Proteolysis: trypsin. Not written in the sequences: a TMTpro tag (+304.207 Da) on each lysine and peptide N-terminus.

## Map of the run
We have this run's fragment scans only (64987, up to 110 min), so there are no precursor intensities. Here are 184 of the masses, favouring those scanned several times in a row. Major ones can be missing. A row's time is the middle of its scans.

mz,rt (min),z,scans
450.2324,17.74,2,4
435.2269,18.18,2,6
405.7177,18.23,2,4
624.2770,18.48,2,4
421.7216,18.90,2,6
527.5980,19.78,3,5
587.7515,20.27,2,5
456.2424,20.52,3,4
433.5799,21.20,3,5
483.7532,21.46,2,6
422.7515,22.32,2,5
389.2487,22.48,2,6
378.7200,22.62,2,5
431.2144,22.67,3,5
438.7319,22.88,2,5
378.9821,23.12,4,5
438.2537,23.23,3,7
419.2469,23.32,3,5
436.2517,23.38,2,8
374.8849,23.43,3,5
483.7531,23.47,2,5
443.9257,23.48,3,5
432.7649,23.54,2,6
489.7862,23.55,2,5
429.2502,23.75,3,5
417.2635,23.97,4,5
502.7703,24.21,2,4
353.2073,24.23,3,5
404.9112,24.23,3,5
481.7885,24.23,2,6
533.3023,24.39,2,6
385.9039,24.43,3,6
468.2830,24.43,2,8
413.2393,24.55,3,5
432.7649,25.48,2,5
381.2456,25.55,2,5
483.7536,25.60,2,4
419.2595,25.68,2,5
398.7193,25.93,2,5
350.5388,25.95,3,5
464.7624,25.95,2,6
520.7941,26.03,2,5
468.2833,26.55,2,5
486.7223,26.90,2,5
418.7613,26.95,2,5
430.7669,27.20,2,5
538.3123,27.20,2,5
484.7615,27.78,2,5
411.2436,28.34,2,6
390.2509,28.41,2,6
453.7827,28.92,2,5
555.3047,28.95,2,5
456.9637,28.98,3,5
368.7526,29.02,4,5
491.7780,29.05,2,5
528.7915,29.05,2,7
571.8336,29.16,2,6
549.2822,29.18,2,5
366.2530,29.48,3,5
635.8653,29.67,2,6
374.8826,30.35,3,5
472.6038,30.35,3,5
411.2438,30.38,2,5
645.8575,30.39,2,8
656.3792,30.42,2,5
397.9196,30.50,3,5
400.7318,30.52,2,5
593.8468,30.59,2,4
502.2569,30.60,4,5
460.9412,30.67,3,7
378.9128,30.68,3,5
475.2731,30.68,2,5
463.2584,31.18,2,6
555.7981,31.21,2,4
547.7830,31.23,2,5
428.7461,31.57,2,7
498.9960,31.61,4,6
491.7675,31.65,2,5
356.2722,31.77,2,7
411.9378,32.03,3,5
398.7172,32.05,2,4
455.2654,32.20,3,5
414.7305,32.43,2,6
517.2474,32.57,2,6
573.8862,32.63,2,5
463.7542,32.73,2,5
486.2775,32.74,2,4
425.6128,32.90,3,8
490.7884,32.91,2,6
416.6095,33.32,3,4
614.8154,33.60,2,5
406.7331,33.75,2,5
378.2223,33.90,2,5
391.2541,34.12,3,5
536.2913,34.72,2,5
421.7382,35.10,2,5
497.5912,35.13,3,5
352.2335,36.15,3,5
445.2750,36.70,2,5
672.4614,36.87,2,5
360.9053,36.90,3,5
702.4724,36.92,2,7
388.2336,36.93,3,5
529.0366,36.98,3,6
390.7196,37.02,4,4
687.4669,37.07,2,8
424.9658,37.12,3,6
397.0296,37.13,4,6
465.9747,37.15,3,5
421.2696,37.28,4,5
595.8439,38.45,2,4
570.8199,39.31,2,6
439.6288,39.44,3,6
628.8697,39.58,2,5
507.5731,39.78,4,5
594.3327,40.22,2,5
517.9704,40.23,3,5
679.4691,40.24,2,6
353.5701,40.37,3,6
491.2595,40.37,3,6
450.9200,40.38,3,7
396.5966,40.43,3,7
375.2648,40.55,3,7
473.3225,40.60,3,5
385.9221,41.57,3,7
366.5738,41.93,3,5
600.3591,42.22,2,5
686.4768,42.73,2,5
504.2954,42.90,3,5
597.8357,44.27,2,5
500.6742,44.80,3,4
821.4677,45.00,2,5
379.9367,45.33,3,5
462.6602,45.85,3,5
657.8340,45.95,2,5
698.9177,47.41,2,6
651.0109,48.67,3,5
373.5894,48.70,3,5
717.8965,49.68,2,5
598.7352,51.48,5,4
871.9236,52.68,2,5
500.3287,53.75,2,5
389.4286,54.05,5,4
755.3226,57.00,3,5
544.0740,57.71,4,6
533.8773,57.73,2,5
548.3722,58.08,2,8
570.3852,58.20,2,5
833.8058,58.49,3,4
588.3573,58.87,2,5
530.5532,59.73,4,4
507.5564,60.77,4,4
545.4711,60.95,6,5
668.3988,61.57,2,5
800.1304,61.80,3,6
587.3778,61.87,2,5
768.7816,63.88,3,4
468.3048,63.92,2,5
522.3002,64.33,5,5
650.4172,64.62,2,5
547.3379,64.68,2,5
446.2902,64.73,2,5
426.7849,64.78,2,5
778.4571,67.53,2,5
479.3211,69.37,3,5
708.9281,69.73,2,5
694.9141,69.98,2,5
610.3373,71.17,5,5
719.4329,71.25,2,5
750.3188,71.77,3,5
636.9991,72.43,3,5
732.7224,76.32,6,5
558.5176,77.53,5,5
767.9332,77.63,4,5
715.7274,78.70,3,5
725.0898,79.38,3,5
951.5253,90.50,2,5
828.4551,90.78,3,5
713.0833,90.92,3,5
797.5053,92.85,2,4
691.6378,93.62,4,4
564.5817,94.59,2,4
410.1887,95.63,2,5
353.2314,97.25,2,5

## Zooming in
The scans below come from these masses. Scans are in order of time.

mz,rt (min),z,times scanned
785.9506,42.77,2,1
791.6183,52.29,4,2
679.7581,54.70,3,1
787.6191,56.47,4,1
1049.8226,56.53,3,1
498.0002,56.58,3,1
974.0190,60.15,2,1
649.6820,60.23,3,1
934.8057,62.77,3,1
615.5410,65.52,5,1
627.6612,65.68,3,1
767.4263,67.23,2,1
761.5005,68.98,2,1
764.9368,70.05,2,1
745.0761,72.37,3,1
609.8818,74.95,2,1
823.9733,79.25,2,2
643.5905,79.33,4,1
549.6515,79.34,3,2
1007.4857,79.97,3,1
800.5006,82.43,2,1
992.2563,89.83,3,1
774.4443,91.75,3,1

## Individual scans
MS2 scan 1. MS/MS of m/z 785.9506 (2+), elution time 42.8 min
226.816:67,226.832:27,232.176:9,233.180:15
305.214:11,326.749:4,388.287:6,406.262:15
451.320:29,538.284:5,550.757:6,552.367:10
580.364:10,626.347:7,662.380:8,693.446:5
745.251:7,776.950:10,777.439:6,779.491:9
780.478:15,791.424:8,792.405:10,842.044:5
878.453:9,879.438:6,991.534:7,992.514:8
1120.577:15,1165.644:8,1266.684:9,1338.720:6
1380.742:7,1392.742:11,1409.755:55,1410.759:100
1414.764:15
Candidates: {"TQQESLQ[Deamidated]K": "99%"}
Fragment ions: y1+ (451.320), y2+ (580.364), y3+ (693.446), y4+ (780.478), y7+ (1165.644), b1+ (406.262), b3+ (662.380), b4+ (791.424), b5+ (878.453), b6+ (991.534), b7+ (1120.577), prec-H2O++ (776.950), prec-NH3++ (777.439), cleaved tag (305.214)

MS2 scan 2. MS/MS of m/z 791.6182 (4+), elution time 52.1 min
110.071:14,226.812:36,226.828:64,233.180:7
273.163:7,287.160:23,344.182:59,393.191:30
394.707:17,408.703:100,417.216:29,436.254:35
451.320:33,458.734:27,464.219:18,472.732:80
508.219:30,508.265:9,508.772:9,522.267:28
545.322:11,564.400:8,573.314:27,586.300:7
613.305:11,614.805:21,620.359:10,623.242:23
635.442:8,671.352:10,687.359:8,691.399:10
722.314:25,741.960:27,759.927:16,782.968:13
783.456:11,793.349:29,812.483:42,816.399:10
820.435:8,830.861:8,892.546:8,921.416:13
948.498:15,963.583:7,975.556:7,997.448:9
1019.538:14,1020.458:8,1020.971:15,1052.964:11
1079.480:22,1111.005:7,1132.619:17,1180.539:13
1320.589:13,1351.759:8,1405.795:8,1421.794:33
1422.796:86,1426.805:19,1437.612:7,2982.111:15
Candidates: {"MHNEQVQGLVSHDGM[Oxidation]TGTQAVDDMSR": "99%"}
Fragment ions: y3+ (393.191), y4+ (508.219), y5+ (623.242), y6+ (722.314), y7+ (793.349), y8+ (921.416), y10+ (1079.480), b1+ (436.254), b2+ (573.314), b2++ (287.160), b3+ (687.359), b3++ (344.182), b4+ (816.399), b4++ (408.703), b5++ (472.732), b6++ (522.267), b7++ (586.300), b8++ (614.805), b9++ (671.352), y13-CH4SO+ (1320.589), b5-NH3++ (464.219), a2+ (545.322), H immonium (110.071)

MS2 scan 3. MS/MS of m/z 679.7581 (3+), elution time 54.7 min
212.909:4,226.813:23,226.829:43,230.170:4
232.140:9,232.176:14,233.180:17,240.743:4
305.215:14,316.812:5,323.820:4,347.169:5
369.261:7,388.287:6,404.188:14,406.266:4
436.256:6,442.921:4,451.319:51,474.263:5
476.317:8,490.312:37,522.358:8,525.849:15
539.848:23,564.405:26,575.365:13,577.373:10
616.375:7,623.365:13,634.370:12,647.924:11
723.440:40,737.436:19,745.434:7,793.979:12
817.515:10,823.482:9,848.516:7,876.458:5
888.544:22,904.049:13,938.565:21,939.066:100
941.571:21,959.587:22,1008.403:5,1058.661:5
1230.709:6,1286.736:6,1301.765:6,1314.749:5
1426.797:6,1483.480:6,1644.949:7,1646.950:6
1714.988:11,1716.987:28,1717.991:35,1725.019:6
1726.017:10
Candidates: {"KAGNVAAD[Dehydrated]GVIK": "85%"}
Fragment ions: y1+ (451.319), y2+ (564.405), y5+ (817.515), y6+ (888.544), y7+ (959.587), y8+ (1058.661), b1++ (369.261), b4++ (490.312), b5++ (539.848), b6++ (575.365), b10++ (737.436), b11++ (793.979), y7-H2O+ (941.571), cleaved tag (305.215)

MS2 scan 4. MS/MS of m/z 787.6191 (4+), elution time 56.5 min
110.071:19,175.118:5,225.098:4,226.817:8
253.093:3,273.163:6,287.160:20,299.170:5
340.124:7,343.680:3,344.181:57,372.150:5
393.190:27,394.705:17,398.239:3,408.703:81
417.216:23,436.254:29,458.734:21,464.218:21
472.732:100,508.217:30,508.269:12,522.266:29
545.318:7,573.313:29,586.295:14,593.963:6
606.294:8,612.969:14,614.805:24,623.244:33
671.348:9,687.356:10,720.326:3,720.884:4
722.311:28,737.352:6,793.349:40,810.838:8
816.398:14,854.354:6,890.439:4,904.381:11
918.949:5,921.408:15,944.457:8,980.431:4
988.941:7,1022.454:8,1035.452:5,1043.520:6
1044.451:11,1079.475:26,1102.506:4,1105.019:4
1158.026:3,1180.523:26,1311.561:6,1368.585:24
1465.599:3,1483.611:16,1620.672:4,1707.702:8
Compared with scan 2, the neutral mass is about 16.00 Da lighter. Recurring here: scan 2's b9++, y3+, y4+, y5+, y6+, y7+, y8+ and y10+.
Candidates: {"MHNEQVQGLVSHDGMTGTQAVDDMSR": "99%"}
Fragment ions: y1+ (175.118), y3+ (393.190), y4+ (508.217), y5+ (623.244), y6+ (722.311), y7+ (793.349), y8+ (921.408), y9+ (1022.454), y10+ (1079.475), y11+ (1180.523), y12+ (1311.561), y13+ (1368.585), y14+ (1483.611), y15+ (1620.672), y15++ (810.838), y16+ (1707.702), y16++ (854.354), y19++ (988.941), y21++ (1102.506), b1+ (436.254), b2+ (573.313), b2++ (287.160), b3+ (687.356), b3++ (344.181), b4+ (816.398), b4++ (408.703), b5+ (944.457), b5++ (472.732), b6+ (1043.520), b6++ (522.266), b7++ (586.295), b8++ (614.805), b9++ (671.348), b10++ (720.884), b13++ (890.439), b13+++ (593.963), b14++ (918.949), b14+++ (612.969), y8-NH3+ (904.381), y14-H2O+ (1465.599), y19-NH3++ (980.431), y20-NH3++ (1044.451), y22-NH3++ (1158.026), b5-NH3++ (464.218), b8-NH3++ (606.294), b18-H2O++ (1105.019), a2+ (545.318), int(SH) (225.098), int(HD) (253.093), int(QGL) (299.170), int(SHD) (340.124), int(NEQ) (372.150), int(VQGL) (398.239), H immonium (110.071)

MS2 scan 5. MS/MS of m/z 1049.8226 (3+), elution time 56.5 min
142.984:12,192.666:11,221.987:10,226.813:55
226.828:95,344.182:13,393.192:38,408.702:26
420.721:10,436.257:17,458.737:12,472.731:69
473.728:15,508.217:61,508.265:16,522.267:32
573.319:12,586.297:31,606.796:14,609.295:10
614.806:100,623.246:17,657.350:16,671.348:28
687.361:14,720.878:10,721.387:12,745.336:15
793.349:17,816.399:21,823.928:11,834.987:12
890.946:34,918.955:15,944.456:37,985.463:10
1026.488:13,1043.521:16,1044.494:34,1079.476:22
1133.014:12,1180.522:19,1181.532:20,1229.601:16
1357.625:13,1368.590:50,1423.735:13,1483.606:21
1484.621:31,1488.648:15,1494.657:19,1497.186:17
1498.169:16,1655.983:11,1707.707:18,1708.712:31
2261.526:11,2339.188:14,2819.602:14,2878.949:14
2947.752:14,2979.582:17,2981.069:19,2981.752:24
Same neutral mass as scan 4, in a different charge state and at about the same time. Recurring here: that scan's y4+, y5+, y7+, y10+, y11+, y13+, y14+ and y16+.
Candidates: {"MHNEQVQGLVSHDGMTGTQAVDDMSR": "99%"}
Fragment ions: y3+ (393.192), y4+ (508.217), y5+ (623.246), y7+ (793.349), y10+ (1079.476), y11+ (1180.522), y13+ (1368.590), y14+ (1483.606), y16+ (1707.707), b1+ (436.257), b2+ (573.319), b3+ (687.361), b3++ (344.182), b4+ (816.399), b4++ (408.702), b5+ (944.456), b5++ (472.731), b6+ (1043.521), b6++ (522.267), b7++ (586.297), b8++ (614.806), b9++ (671.348), b10++ (720.878), b14++ (918.955), b6-NH3+ (1026.488), b10-NH3+ (1423.735), b12-H2O++ (823.928), y11+ iso1 (1181.532), y14+ iso1 (1484.621), y16+ iso1 (1708.712)

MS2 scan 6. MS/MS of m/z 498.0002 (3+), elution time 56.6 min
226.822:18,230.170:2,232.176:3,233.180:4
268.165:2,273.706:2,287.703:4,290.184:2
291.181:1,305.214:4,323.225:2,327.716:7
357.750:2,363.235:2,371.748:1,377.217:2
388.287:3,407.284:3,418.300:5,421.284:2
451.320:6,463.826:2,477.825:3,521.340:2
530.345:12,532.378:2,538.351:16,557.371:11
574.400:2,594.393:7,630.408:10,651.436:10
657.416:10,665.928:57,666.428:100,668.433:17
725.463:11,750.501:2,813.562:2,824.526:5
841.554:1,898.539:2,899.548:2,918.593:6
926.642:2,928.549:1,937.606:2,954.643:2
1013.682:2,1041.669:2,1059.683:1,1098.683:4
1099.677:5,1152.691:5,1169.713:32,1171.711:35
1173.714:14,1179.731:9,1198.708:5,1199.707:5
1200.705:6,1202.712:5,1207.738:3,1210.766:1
Candidates: {"LRPAVLSK": "99%"}
Fragment ions: y1+ (451.320), y2+ (538.351), y3+ (651.436), y4+ (750.501), y6+ (918.593), b1+ (418.300), b2+ (574.400), b2++ (287.703), b4++ (371.748), b5+ (841.554), b5++ (421.284), b6+ (954.643), b6++ (477.825), b7+ (1041.669), b7++ (521.340), b2-NH3+ (557.371), b3-NH3++ (327.716), b4-NH3+ (725.463), b4-NH3++ (363.235), b5-NH3+ (824.526), b6-NH3+ (937.606), a5+ (813.562), a6+ (926.642), a7+ (1013.682), cleaved tag (305.214)

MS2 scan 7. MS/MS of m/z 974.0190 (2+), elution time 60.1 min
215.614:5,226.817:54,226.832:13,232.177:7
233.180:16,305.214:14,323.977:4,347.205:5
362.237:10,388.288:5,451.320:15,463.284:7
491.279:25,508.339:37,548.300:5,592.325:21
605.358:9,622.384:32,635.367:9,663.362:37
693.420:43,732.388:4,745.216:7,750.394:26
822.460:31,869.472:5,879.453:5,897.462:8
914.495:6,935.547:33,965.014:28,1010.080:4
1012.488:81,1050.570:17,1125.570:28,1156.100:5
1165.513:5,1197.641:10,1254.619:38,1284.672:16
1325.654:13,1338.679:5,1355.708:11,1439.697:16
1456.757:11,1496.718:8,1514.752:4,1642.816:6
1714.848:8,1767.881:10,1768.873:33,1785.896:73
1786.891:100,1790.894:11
Candidates: {"GETASFDIEANGK": "99%"}
Fragment ions: y1+ (451.320), y2+ (508.339), y3+ (622.384), y4+ (693.420), y5+ (822.460), y6+ (935.547), y7+ (1050.570), y8+ (1197.641), y9+ (1284.672), y10+ (1355.708), y11+ (1456.757), b1+ (362.237), b2+ (491.279), b3+ (592.325), b4+ (663.362), b5+ (750.394), b6+ (897.462), b7+ (1012.488), b8+ (1125.570), b9+ (1254.619), b10+ (1325.654), b11+ (1439.697), b12+ (1496.718), y3-NH3+ (605.358), y10-NH3+ (1338.679), b5-H2O+ (732.388), b6-H2O+ (879.453), a2+ (463.284), a4+ (635.367), a6+ (869.472), prec-H2O++ (965.014), cleaved tag (305.214)

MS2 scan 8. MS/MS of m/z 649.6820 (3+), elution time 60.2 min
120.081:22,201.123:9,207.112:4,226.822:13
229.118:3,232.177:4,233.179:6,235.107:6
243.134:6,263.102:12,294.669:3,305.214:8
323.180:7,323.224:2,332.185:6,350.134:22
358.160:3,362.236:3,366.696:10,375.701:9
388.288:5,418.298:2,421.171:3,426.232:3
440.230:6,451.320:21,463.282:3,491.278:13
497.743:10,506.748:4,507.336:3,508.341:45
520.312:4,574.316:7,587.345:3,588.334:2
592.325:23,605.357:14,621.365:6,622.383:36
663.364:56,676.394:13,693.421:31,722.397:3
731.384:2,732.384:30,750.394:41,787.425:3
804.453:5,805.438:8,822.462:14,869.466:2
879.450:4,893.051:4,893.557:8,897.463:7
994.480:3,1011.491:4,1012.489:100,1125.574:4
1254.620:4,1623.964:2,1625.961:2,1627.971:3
The same neutral mass as scan 7, at another charge and at about the same time. The peaks in common include that scan's b7+, b8+, b9+, y1+, y2+, y3+, y4+ and y5+.
Candidates: {"GETASFDIEANGK": "99%"}
Fragment ions: y1+ (451.320), y2+ (508.341), y3+ (622.383), y4+ (693.421), y5+ (822.462), b1+ (362.236), b2+ (491.278), b3+ (592.325), b4+ (663.364), b5+ (750.394), b6+ (897.463), b7+ (1012.489), b8+ (1125.574), b9+ (1254.620), y3-NH3+ (605.357), y4-NH3+ (676.394), y5-H2O+ (804.453), y5-NH3+ (805.438), b3-H2O+ (574.316), b5-H2O+ (732.384), b6-H2O+ (879.450), b7-H2O+ (994.480), a2+ (463.282), a5+ (722.397), a6+ (869.466), int(DI-CO) (201.123), int(SF-CO) (207.112), int(DI) (229.118), int(SF) (235.107), int(IE) (243.134), int(FD) (263.102), int(SFD) (350.134), int(DIE) (358.160), int(ASFD) (421.171), F immonium (120.081), cleaved tag (305.214)

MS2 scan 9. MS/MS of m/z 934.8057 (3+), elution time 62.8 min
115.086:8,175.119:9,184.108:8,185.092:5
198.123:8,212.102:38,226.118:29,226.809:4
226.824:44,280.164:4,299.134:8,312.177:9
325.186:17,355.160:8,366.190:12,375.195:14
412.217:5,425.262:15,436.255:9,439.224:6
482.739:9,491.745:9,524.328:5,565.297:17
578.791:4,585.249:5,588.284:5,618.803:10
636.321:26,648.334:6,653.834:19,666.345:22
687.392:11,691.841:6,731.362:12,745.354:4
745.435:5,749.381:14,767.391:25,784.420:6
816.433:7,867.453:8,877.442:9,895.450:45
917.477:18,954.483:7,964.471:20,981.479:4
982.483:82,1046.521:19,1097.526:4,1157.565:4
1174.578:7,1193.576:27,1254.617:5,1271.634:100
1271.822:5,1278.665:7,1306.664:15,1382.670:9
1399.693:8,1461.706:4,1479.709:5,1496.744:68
Candidates: {"METTQSPNLPQPQETEYVLHR": "99%"}
Fragment ions: y1+ (175.119), y2+ (312.177), y3+ (425.262), y4+ (524.328), y5+ (687.392), y6+ (816.433), y7+ (917.477), y8+ (1046.521), y9+ (1174.578), y10+ (1271.634), y10++ (636.321), y11+ (1399.693), y12+ (1496.744), y16++ (954.483), b1+ (436.255), b2+ (565.297), b3+ (666.345), b4+ (767.391), b5+ (895.450), b6+ (982.483), b8+ (1193.576), b9+ (1306.664), y9-NH3+ (1157.565), y9-H2O++ (578.791), y10-NH3+ (1254.617), y11-NH3+ (1382.670), y11-NH3++ (691.841), y12-NH3+ (1479.709), b3-H2O+ (648.334), b4-H2O+ (749.381), b5-H2O+ (877.442), b6-H2O+ (964.471), a5+ (867.453), a9+ (1278.665), int(PN-CO) (184.108), int(SP) (185.092), int(PQ-CO) (198.123), int(PN) (212.102), int(PQ) (226.118), int(SPN) (299.134), int(PNL) (325.186), int(PQE) (355.160), int(SPNL) (412.217), int(PQETE) (585.249)

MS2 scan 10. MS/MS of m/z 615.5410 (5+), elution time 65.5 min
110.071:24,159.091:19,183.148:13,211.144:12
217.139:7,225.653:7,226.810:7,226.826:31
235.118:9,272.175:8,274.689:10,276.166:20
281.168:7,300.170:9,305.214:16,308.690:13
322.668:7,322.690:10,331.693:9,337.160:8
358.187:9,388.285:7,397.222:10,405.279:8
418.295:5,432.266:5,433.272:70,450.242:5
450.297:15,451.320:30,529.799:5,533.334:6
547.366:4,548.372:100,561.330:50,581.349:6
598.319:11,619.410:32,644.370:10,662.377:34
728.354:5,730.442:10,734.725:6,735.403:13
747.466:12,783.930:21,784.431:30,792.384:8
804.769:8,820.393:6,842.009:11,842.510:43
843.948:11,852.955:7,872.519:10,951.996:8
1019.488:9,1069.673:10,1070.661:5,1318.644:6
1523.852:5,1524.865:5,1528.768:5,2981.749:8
Candidates: {"QQTPLWLAQHPHVMAFHQAPK": "99%"}
Fragment ions: y1+ (451.320), y2+ (548.372), y2++ (274.689), y3+ (619.410), y4+ (747.466), y10++ (735.403), y11++ (783.930), y16+++ (734.725), y18+++ (804.769), b1+ (433.272), b2+ (561.330), b3+ (662.377), b5+ (872.519), y4-NH3+ (730.442), y12-NH3++ (843.948), b3-H2O+ (644.370), a1+ (405.279), a2+ (533.334), int(PL-CO) (183.148), int(PL) (211.144), int(HP) (235.118), int(LW-CO) (272.175), int(LW) (300.170), int(AQH) (337.160), int(PLW) (397.222), int(LAQH) (450.242), H immonium (110.071), W immonium (159.091), cleaved tag (305.214), y11++ iso1 (784.431)

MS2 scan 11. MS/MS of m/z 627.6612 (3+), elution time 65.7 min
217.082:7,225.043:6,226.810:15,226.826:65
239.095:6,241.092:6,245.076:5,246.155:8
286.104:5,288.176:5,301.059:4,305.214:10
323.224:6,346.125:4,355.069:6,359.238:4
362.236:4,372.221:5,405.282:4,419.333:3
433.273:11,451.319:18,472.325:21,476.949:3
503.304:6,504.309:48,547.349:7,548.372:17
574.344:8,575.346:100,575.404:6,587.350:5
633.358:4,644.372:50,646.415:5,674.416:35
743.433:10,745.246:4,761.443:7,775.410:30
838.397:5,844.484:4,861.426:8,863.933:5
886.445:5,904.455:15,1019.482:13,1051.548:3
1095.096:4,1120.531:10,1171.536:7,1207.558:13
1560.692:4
Candidates: {"GAAAVSTDEMGDIIAR": "99%"}
Fragment ions: y2+ (246.155), y3+ (359.238), y4+ (472.325), y5+ (587.350), y6+ (644.372), y7+ (775.410), y8+ (904.455), y9+ (1019.482), y10+ (1120.531), y11+ (1207.558), b1+ (362.236), b2+ (433.273), b3+ (504.309), b4+ (575.346), b5+ (674.416), b6+ (761.443), y8-H2O+ (886.445), b6-H2O+ (743.433), b7-H2O+ (844.484), a2+ (405.282), a4+ (547.349), a5+ (646.415), int(TD) (217.082), int(DE) (245.076), int(TDE) (346.125), cleaved tag (305.214)

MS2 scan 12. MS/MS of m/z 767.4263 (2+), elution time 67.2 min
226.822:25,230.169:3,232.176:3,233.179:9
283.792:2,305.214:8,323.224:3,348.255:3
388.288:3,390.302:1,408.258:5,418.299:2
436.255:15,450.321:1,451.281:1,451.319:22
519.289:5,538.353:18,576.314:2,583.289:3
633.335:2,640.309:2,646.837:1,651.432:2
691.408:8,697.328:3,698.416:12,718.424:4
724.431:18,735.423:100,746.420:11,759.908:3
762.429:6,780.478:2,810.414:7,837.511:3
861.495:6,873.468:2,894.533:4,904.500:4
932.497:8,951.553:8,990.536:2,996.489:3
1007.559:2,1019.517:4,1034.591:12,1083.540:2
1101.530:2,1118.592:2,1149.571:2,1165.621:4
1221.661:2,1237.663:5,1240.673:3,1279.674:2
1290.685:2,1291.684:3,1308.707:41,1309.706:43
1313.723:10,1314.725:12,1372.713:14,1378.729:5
Candidates: {"MM[Oxidation]GGLWSK": "95%"}
Fragment ions: y1+ (451.319), y2+ (538.353), y3+ (724.431), y4+ (837.511), y5+ (894.533), y6+ (951.553), b1+ (436.255), b2+ (583.289), b3+ (640.309), b4+ (697.328), b5+ (810.414), b6+ (996.489), b7+ (1083.540), y7-CH4SO+ (1034.591), b2-CH4SO+ (519.289), b3-CH4SO+ (576.314), b4-CH4SO+ (633.335), b5-CH4SO+ (746.420), b6-CH4SO+ (932.497), a1+ (408.258), prec-CH4SO++ (735.423), cleaved tag (305.214)

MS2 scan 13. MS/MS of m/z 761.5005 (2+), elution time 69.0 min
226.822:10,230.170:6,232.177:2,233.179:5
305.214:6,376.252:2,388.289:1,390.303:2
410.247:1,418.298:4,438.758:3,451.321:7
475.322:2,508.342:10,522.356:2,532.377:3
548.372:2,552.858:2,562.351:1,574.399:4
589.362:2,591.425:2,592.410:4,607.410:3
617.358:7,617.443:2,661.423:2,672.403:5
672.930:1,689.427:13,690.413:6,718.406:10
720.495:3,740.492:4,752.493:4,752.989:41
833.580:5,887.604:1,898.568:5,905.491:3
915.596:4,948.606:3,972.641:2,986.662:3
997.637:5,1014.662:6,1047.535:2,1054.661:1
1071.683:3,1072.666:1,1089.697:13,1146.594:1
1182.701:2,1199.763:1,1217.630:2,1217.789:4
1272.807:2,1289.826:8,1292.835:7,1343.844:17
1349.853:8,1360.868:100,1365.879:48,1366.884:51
Candidates: {"LRDILVGK": "99%"}
Fragment ions: y1+ (451.321), y2+ (508.342), y3+ (607.410), y4+ (720.495), y5+ (833.580), y6+ (948.606), y7++ (552.858), b1+ (418.298), b2+ (574.399), b3+ (689.427), b5+ (915.596), b6+ (1014.662), b7+ (1071.683), b3-NH3+ (672.403), b5-NH3+ (898.568), b6-NH3+ (997.637), b7-NH3+ (1054.661), a1+ (390.303), a5+ (887.604), prec-H2O++ (752.493), prec-NH3++ (752.989), cleaved tag (305.214)

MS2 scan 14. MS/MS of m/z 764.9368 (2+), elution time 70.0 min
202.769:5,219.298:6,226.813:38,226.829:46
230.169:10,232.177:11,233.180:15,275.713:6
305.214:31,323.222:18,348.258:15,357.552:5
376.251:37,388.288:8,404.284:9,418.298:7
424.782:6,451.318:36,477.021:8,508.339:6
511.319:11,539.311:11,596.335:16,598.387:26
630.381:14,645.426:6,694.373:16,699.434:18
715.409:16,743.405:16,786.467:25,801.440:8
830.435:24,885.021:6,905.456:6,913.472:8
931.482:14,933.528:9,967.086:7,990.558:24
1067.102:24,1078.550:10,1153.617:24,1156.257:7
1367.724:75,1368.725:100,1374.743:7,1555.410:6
Candidates: {"AYGFSTFK": "99%"}
Fragment ions: y1+ (451.318), y2+ (598.387), y3+ (699.434), y4+ (786.467), y5+ (933.528), y6+ (990.558), y7+ (1153.617), b1+ (376.251), b2+ (539.311), b3+ (596.335), b4+ (743.405), b5+ (830.435), b6+ (931.482), b7+ (1078.550), b6-H2O+ (913.472), a1+ (348.258), a2+ (511.319), a4+ (715.409), cleaved tag (305.214)

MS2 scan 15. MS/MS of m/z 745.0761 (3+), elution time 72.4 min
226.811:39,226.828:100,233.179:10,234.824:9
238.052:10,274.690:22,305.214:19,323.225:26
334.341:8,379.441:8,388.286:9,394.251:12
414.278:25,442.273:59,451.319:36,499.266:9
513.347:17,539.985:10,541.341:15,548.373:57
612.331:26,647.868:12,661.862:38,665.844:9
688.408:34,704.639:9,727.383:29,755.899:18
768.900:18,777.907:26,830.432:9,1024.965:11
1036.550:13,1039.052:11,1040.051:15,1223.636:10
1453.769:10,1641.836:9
Candidates: {"YRLPMGSNVMTMPK": "90%"}
Fragment ions: y1+ (451.319), y2+ (548.373), y2++ (274.690), b8+ (1223.636), b8++ (612.331), b9++ (661.862), b10+ (1453.769), b10++ (727.383), b11++ (777.907), b11-H2O++ (768.900), cleaved tag (305.214)

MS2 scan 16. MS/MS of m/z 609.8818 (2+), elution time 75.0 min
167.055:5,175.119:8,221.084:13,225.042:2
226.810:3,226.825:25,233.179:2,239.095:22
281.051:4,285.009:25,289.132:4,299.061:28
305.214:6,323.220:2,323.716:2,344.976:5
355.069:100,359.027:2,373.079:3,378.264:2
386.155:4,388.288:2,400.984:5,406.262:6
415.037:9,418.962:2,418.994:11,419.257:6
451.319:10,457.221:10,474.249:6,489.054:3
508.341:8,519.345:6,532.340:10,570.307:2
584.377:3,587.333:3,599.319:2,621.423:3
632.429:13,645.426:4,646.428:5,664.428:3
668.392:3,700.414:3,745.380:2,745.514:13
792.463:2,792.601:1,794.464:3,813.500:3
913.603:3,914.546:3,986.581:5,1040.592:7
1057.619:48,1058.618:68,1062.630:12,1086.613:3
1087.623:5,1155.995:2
Candidates: {"TILLPAMR": "90%"}
Fragment ions: y1+ (175.119), y4+ (474.249), y5+ (587.333), y6+ (700.414), y7+ (813.500), b1+ (406.262), b2+ (519.345), b3+ (632.429), b4+ (745.514), b6+ (913.603), y2-NH3+ (289.132), y4-NH3+ (457.221), y5-NH3+ (570.307), a1+ (378.264), cleaved tag (305.214)

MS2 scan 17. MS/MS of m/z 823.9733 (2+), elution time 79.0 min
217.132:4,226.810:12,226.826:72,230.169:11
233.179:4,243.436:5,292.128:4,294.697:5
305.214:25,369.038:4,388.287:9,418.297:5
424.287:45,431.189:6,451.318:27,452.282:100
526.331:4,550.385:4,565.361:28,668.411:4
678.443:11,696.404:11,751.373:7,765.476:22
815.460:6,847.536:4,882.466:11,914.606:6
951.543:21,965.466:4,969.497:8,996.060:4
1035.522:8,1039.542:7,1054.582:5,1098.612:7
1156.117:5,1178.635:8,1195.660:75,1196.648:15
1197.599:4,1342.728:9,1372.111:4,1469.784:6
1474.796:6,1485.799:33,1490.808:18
Candidates: {"FPFGESLNK": "99%"}
Fragment ions: y1+ (451.318), y2+ (565.361), y3+ (678.443), y4+ (765.476), y6+ (951.543), y7+ (1098.612), y8+ (1195.660), b1+ (452.282), b3+ (696.404), b5+ (882.466), b6+ (969.497), a1+ (424.287), a3+ (668.411), prec-NH3++ (815.460), int(PFGE) (431.189), cleaved tag (305.214)

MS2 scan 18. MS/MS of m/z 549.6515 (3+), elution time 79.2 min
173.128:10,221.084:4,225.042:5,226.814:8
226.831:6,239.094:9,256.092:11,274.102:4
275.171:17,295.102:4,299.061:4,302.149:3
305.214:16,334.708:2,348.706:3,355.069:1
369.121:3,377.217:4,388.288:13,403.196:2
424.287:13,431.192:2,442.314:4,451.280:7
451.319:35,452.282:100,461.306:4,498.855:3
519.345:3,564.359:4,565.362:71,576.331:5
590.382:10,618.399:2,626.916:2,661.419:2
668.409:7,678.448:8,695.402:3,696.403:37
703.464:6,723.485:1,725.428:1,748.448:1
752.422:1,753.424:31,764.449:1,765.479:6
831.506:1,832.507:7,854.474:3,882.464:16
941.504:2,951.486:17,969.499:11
Same neutral mass as scan 17, in a different charge state and at about the same time. Shared peaks include scan 17's b1+, b3+, b5+, b6+, y1+, y2+, y3+ and y4+.
Candidates: {"FPFGESLNK": "99%"}
Fragment ions: y1+ (451.319), y2+ (565.362), y3+ (678.448), y4+ (765.479), b1+ (452.282), b3+ (696.403), b4+ (753.424), b5+ (882.464), b6+ (969.499), y3-NH3+ (661.419), y4-NH3+ (748.448), b6-H2O+ (951.486), a1+ (424.287), a3+ (668.409), a4+ (725.428), a5+ (854.474), a6+ (941.504), int(GES-H2O) (256.092), int(GES) (274.102), int(PFG) (302.149), int(PFGE) (431.192), cleaved tag (305.214)

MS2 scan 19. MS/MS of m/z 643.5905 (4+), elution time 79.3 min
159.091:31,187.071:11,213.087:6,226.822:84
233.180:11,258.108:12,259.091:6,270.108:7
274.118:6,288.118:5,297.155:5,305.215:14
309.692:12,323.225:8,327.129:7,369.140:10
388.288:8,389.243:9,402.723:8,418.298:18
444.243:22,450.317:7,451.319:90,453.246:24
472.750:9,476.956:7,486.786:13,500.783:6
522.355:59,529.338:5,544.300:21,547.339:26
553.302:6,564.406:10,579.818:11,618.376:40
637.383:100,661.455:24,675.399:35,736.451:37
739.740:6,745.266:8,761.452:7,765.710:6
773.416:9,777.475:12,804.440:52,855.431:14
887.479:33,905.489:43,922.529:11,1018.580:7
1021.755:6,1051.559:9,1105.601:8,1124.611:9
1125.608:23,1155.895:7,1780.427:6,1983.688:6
Candidates: {"LEAGETLSAEDQTWVDAK": "90%"}
Fragment ions: y1+ (451.319), y2+ (522.355), y3+ (637.383), y4+ (736.451), y5+ (922.529), b1+ (418.298), b2+ (547.339), b3+ (618.376), b4+ (675.399), b5+ (804.440), b6+ (905.489), b7+ (1018.580), b8+ (1105.601), b6-H2O+ (887.479), int(GE) (187.071), int(EAG) (258.108), int(GET-H2O) (270.108), int(GET) (288.118), W immonium (159.091), cleaved tag (305.215)

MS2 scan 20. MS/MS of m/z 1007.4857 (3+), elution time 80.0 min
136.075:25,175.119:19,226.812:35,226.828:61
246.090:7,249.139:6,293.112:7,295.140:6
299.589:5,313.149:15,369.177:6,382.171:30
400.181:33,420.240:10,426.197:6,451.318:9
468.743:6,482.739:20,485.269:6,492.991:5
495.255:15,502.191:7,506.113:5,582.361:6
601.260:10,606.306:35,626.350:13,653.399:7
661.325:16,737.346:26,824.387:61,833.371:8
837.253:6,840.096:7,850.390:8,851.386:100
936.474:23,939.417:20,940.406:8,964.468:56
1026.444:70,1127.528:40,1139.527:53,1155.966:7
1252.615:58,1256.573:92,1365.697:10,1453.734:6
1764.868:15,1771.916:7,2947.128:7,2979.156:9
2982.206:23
Candidates: {"DGEMNIYEPTNSIIISDYGSNIDR": "99%"}
Fragment ions: y1+ (175.119), y6+ (661.325), y7+ (824.387), y8+ (939.417), y9+ (1026.444), y10+ (1139.527), y11+ (1252.615), y12+ (1365.697), y16+ (1764.868), b1+ (420.240), b3+ (606.306), b4+ (737.346), b5+ (851.386), b6+ (964.468), b7+ (1127.528), b8+ (1256.573), b5-H2O+ (833.371), a6+ (936.474), int(MN) (246.090), int(YE) (293.112), int(PTN-H2O) (295.140), int(PTN) (313.149), int(PTNS) (400.181), int(PTNSII) (626.350), Y immonium (136.075)

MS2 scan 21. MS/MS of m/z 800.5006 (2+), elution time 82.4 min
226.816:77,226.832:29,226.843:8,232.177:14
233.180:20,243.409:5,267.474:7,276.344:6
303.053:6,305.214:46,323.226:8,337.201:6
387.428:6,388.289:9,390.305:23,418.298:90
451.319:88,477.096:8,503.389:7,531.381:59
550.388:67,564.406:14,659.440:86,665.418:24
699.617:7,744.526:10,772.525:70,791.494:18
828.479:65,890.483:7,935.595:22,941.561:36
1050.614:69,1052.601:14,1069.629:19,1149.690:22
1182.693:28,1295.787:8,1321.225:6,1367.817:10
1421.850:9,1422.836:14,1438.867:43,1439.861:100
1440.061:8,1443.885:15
Candidates: {"LLQIYDVK": "99%"}
Fragment ions: y1+ (451.319), y2+ (550.388), y3+ (665.418), y4+ (828.479), y5+ (941.561), y6+ (1069.629), b1+ (418.298), b2+ (531.381), b3+ (659.440), b4+ (772.525), b5+ (935.595), b6+ (1050.614), b7+ (1149.690), y6-NH3+ (1052.601), a1+ (390.305), a2+ (503.389), a4+ (744.526), prec-H2O++ (791.494), cleaved tag (305.214)

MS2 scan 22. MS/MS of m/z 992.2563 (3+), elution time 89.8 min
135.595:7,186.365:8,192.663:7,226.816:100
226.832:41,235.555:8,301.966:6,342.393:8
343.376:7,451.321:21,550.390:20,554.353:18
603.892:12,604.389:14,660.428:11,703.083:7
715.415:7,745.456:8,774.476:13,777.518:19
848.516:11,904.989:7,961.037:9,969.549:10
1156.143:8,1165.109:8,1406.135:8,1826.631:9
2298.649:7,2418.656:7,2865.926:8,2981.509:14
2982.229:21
Candidates: {"KQEIVLNNFGADFLNIVK": "90%"}
Fragment ions: y1+ (451.321), y2+ (550.390), y4+ (777.518), b4++ (554.353), b5++ (603.892), b6++ (660.428), b8++ (774.476), b12++ (969.549), b12-NH3++ (961.037), b5++ iso1 (604.389)

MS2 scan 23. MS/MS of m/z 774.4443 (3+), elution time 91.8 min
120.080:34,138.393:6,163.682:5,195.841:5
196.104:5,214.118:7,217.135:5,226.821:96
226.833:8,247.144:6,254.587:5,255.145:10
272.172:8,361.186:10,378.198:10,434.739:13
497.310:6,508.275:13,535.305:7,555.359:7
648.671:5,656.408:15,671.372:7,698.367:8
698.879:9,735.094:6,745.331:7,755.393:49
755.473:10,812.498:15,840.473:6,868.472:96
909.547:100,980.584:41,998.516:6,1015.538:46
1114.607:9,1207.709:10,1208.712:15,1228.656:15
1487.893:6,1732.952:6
Candidates: {"ETYGLFVNIAPGVTGLLPR": "99%"}
Fragment ions: y2+ (272.172), y5+ (555.359), y6+ (656.408), y7+ (755.473), y8+ (812.498), y9+ (909.547), y10+ (980.584), y12+ (1207.709), b2+ (535.305), b3+ (698.367), b4+ (755.393), b5+ (868.472), b6+ (1015.538), b7+ (1114.607), b8+ (1228.656), y2-NH3+ (255.145), a5+ (840.473), int(VN) (214.118), int(FV) (247.144), int(FVN) (361.186), F immonium (120.080), y12+ iso1 (1208.712)

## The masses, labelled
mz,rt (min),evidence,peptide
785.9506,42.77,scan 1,TQQESLQ[Deamidated]K
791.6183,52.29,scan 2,MHNEQVQGLVSHDGM[Oxidation]TGTQAVDDMSR
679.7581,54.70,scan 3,KAGNVAAD[Dehydrated]GVIK
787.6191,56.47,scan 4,MHNEQVQGLVSHDGMTGTQAVDDMSR
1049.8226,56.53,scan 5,MHNEQVQGLVSHDGMTGTQAVDDMSR
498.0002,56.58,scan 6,LRPAVLSK
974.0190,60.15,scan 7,GETASFDIEANGK
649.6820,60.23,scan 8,GETASFDIEANGK
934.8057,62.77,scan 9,METTQSPNLPQPQETEYVLHR
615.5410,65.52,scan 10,QQTPLWLAQHPHVMAFHQAPK
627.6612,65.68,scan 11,GAAAVSTDEMGDIIAR
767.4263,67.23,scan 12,MM[Oxidation]GGLWSK
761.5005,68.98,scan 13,LRDILVGK
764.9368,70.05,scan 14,AYGFSTFK
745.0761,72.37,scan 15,YRLPMGSNVMTMPK
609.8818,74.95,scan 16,TILLPAMR
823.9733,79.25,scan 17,FPFGESLNK
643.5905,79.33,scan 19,LEAGETLSAEDQTWVDAK
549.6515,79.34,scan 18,FPFGESLNK
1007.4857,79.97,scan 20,DGEMNIYEPTNSIIISDYGSNIDR
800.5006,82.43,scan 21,LLQIYDVK
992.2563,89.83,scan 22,KQEIVLNNFGADFLNIVK
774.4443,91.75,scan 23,ETYGLFVNIAPGVTGLLPR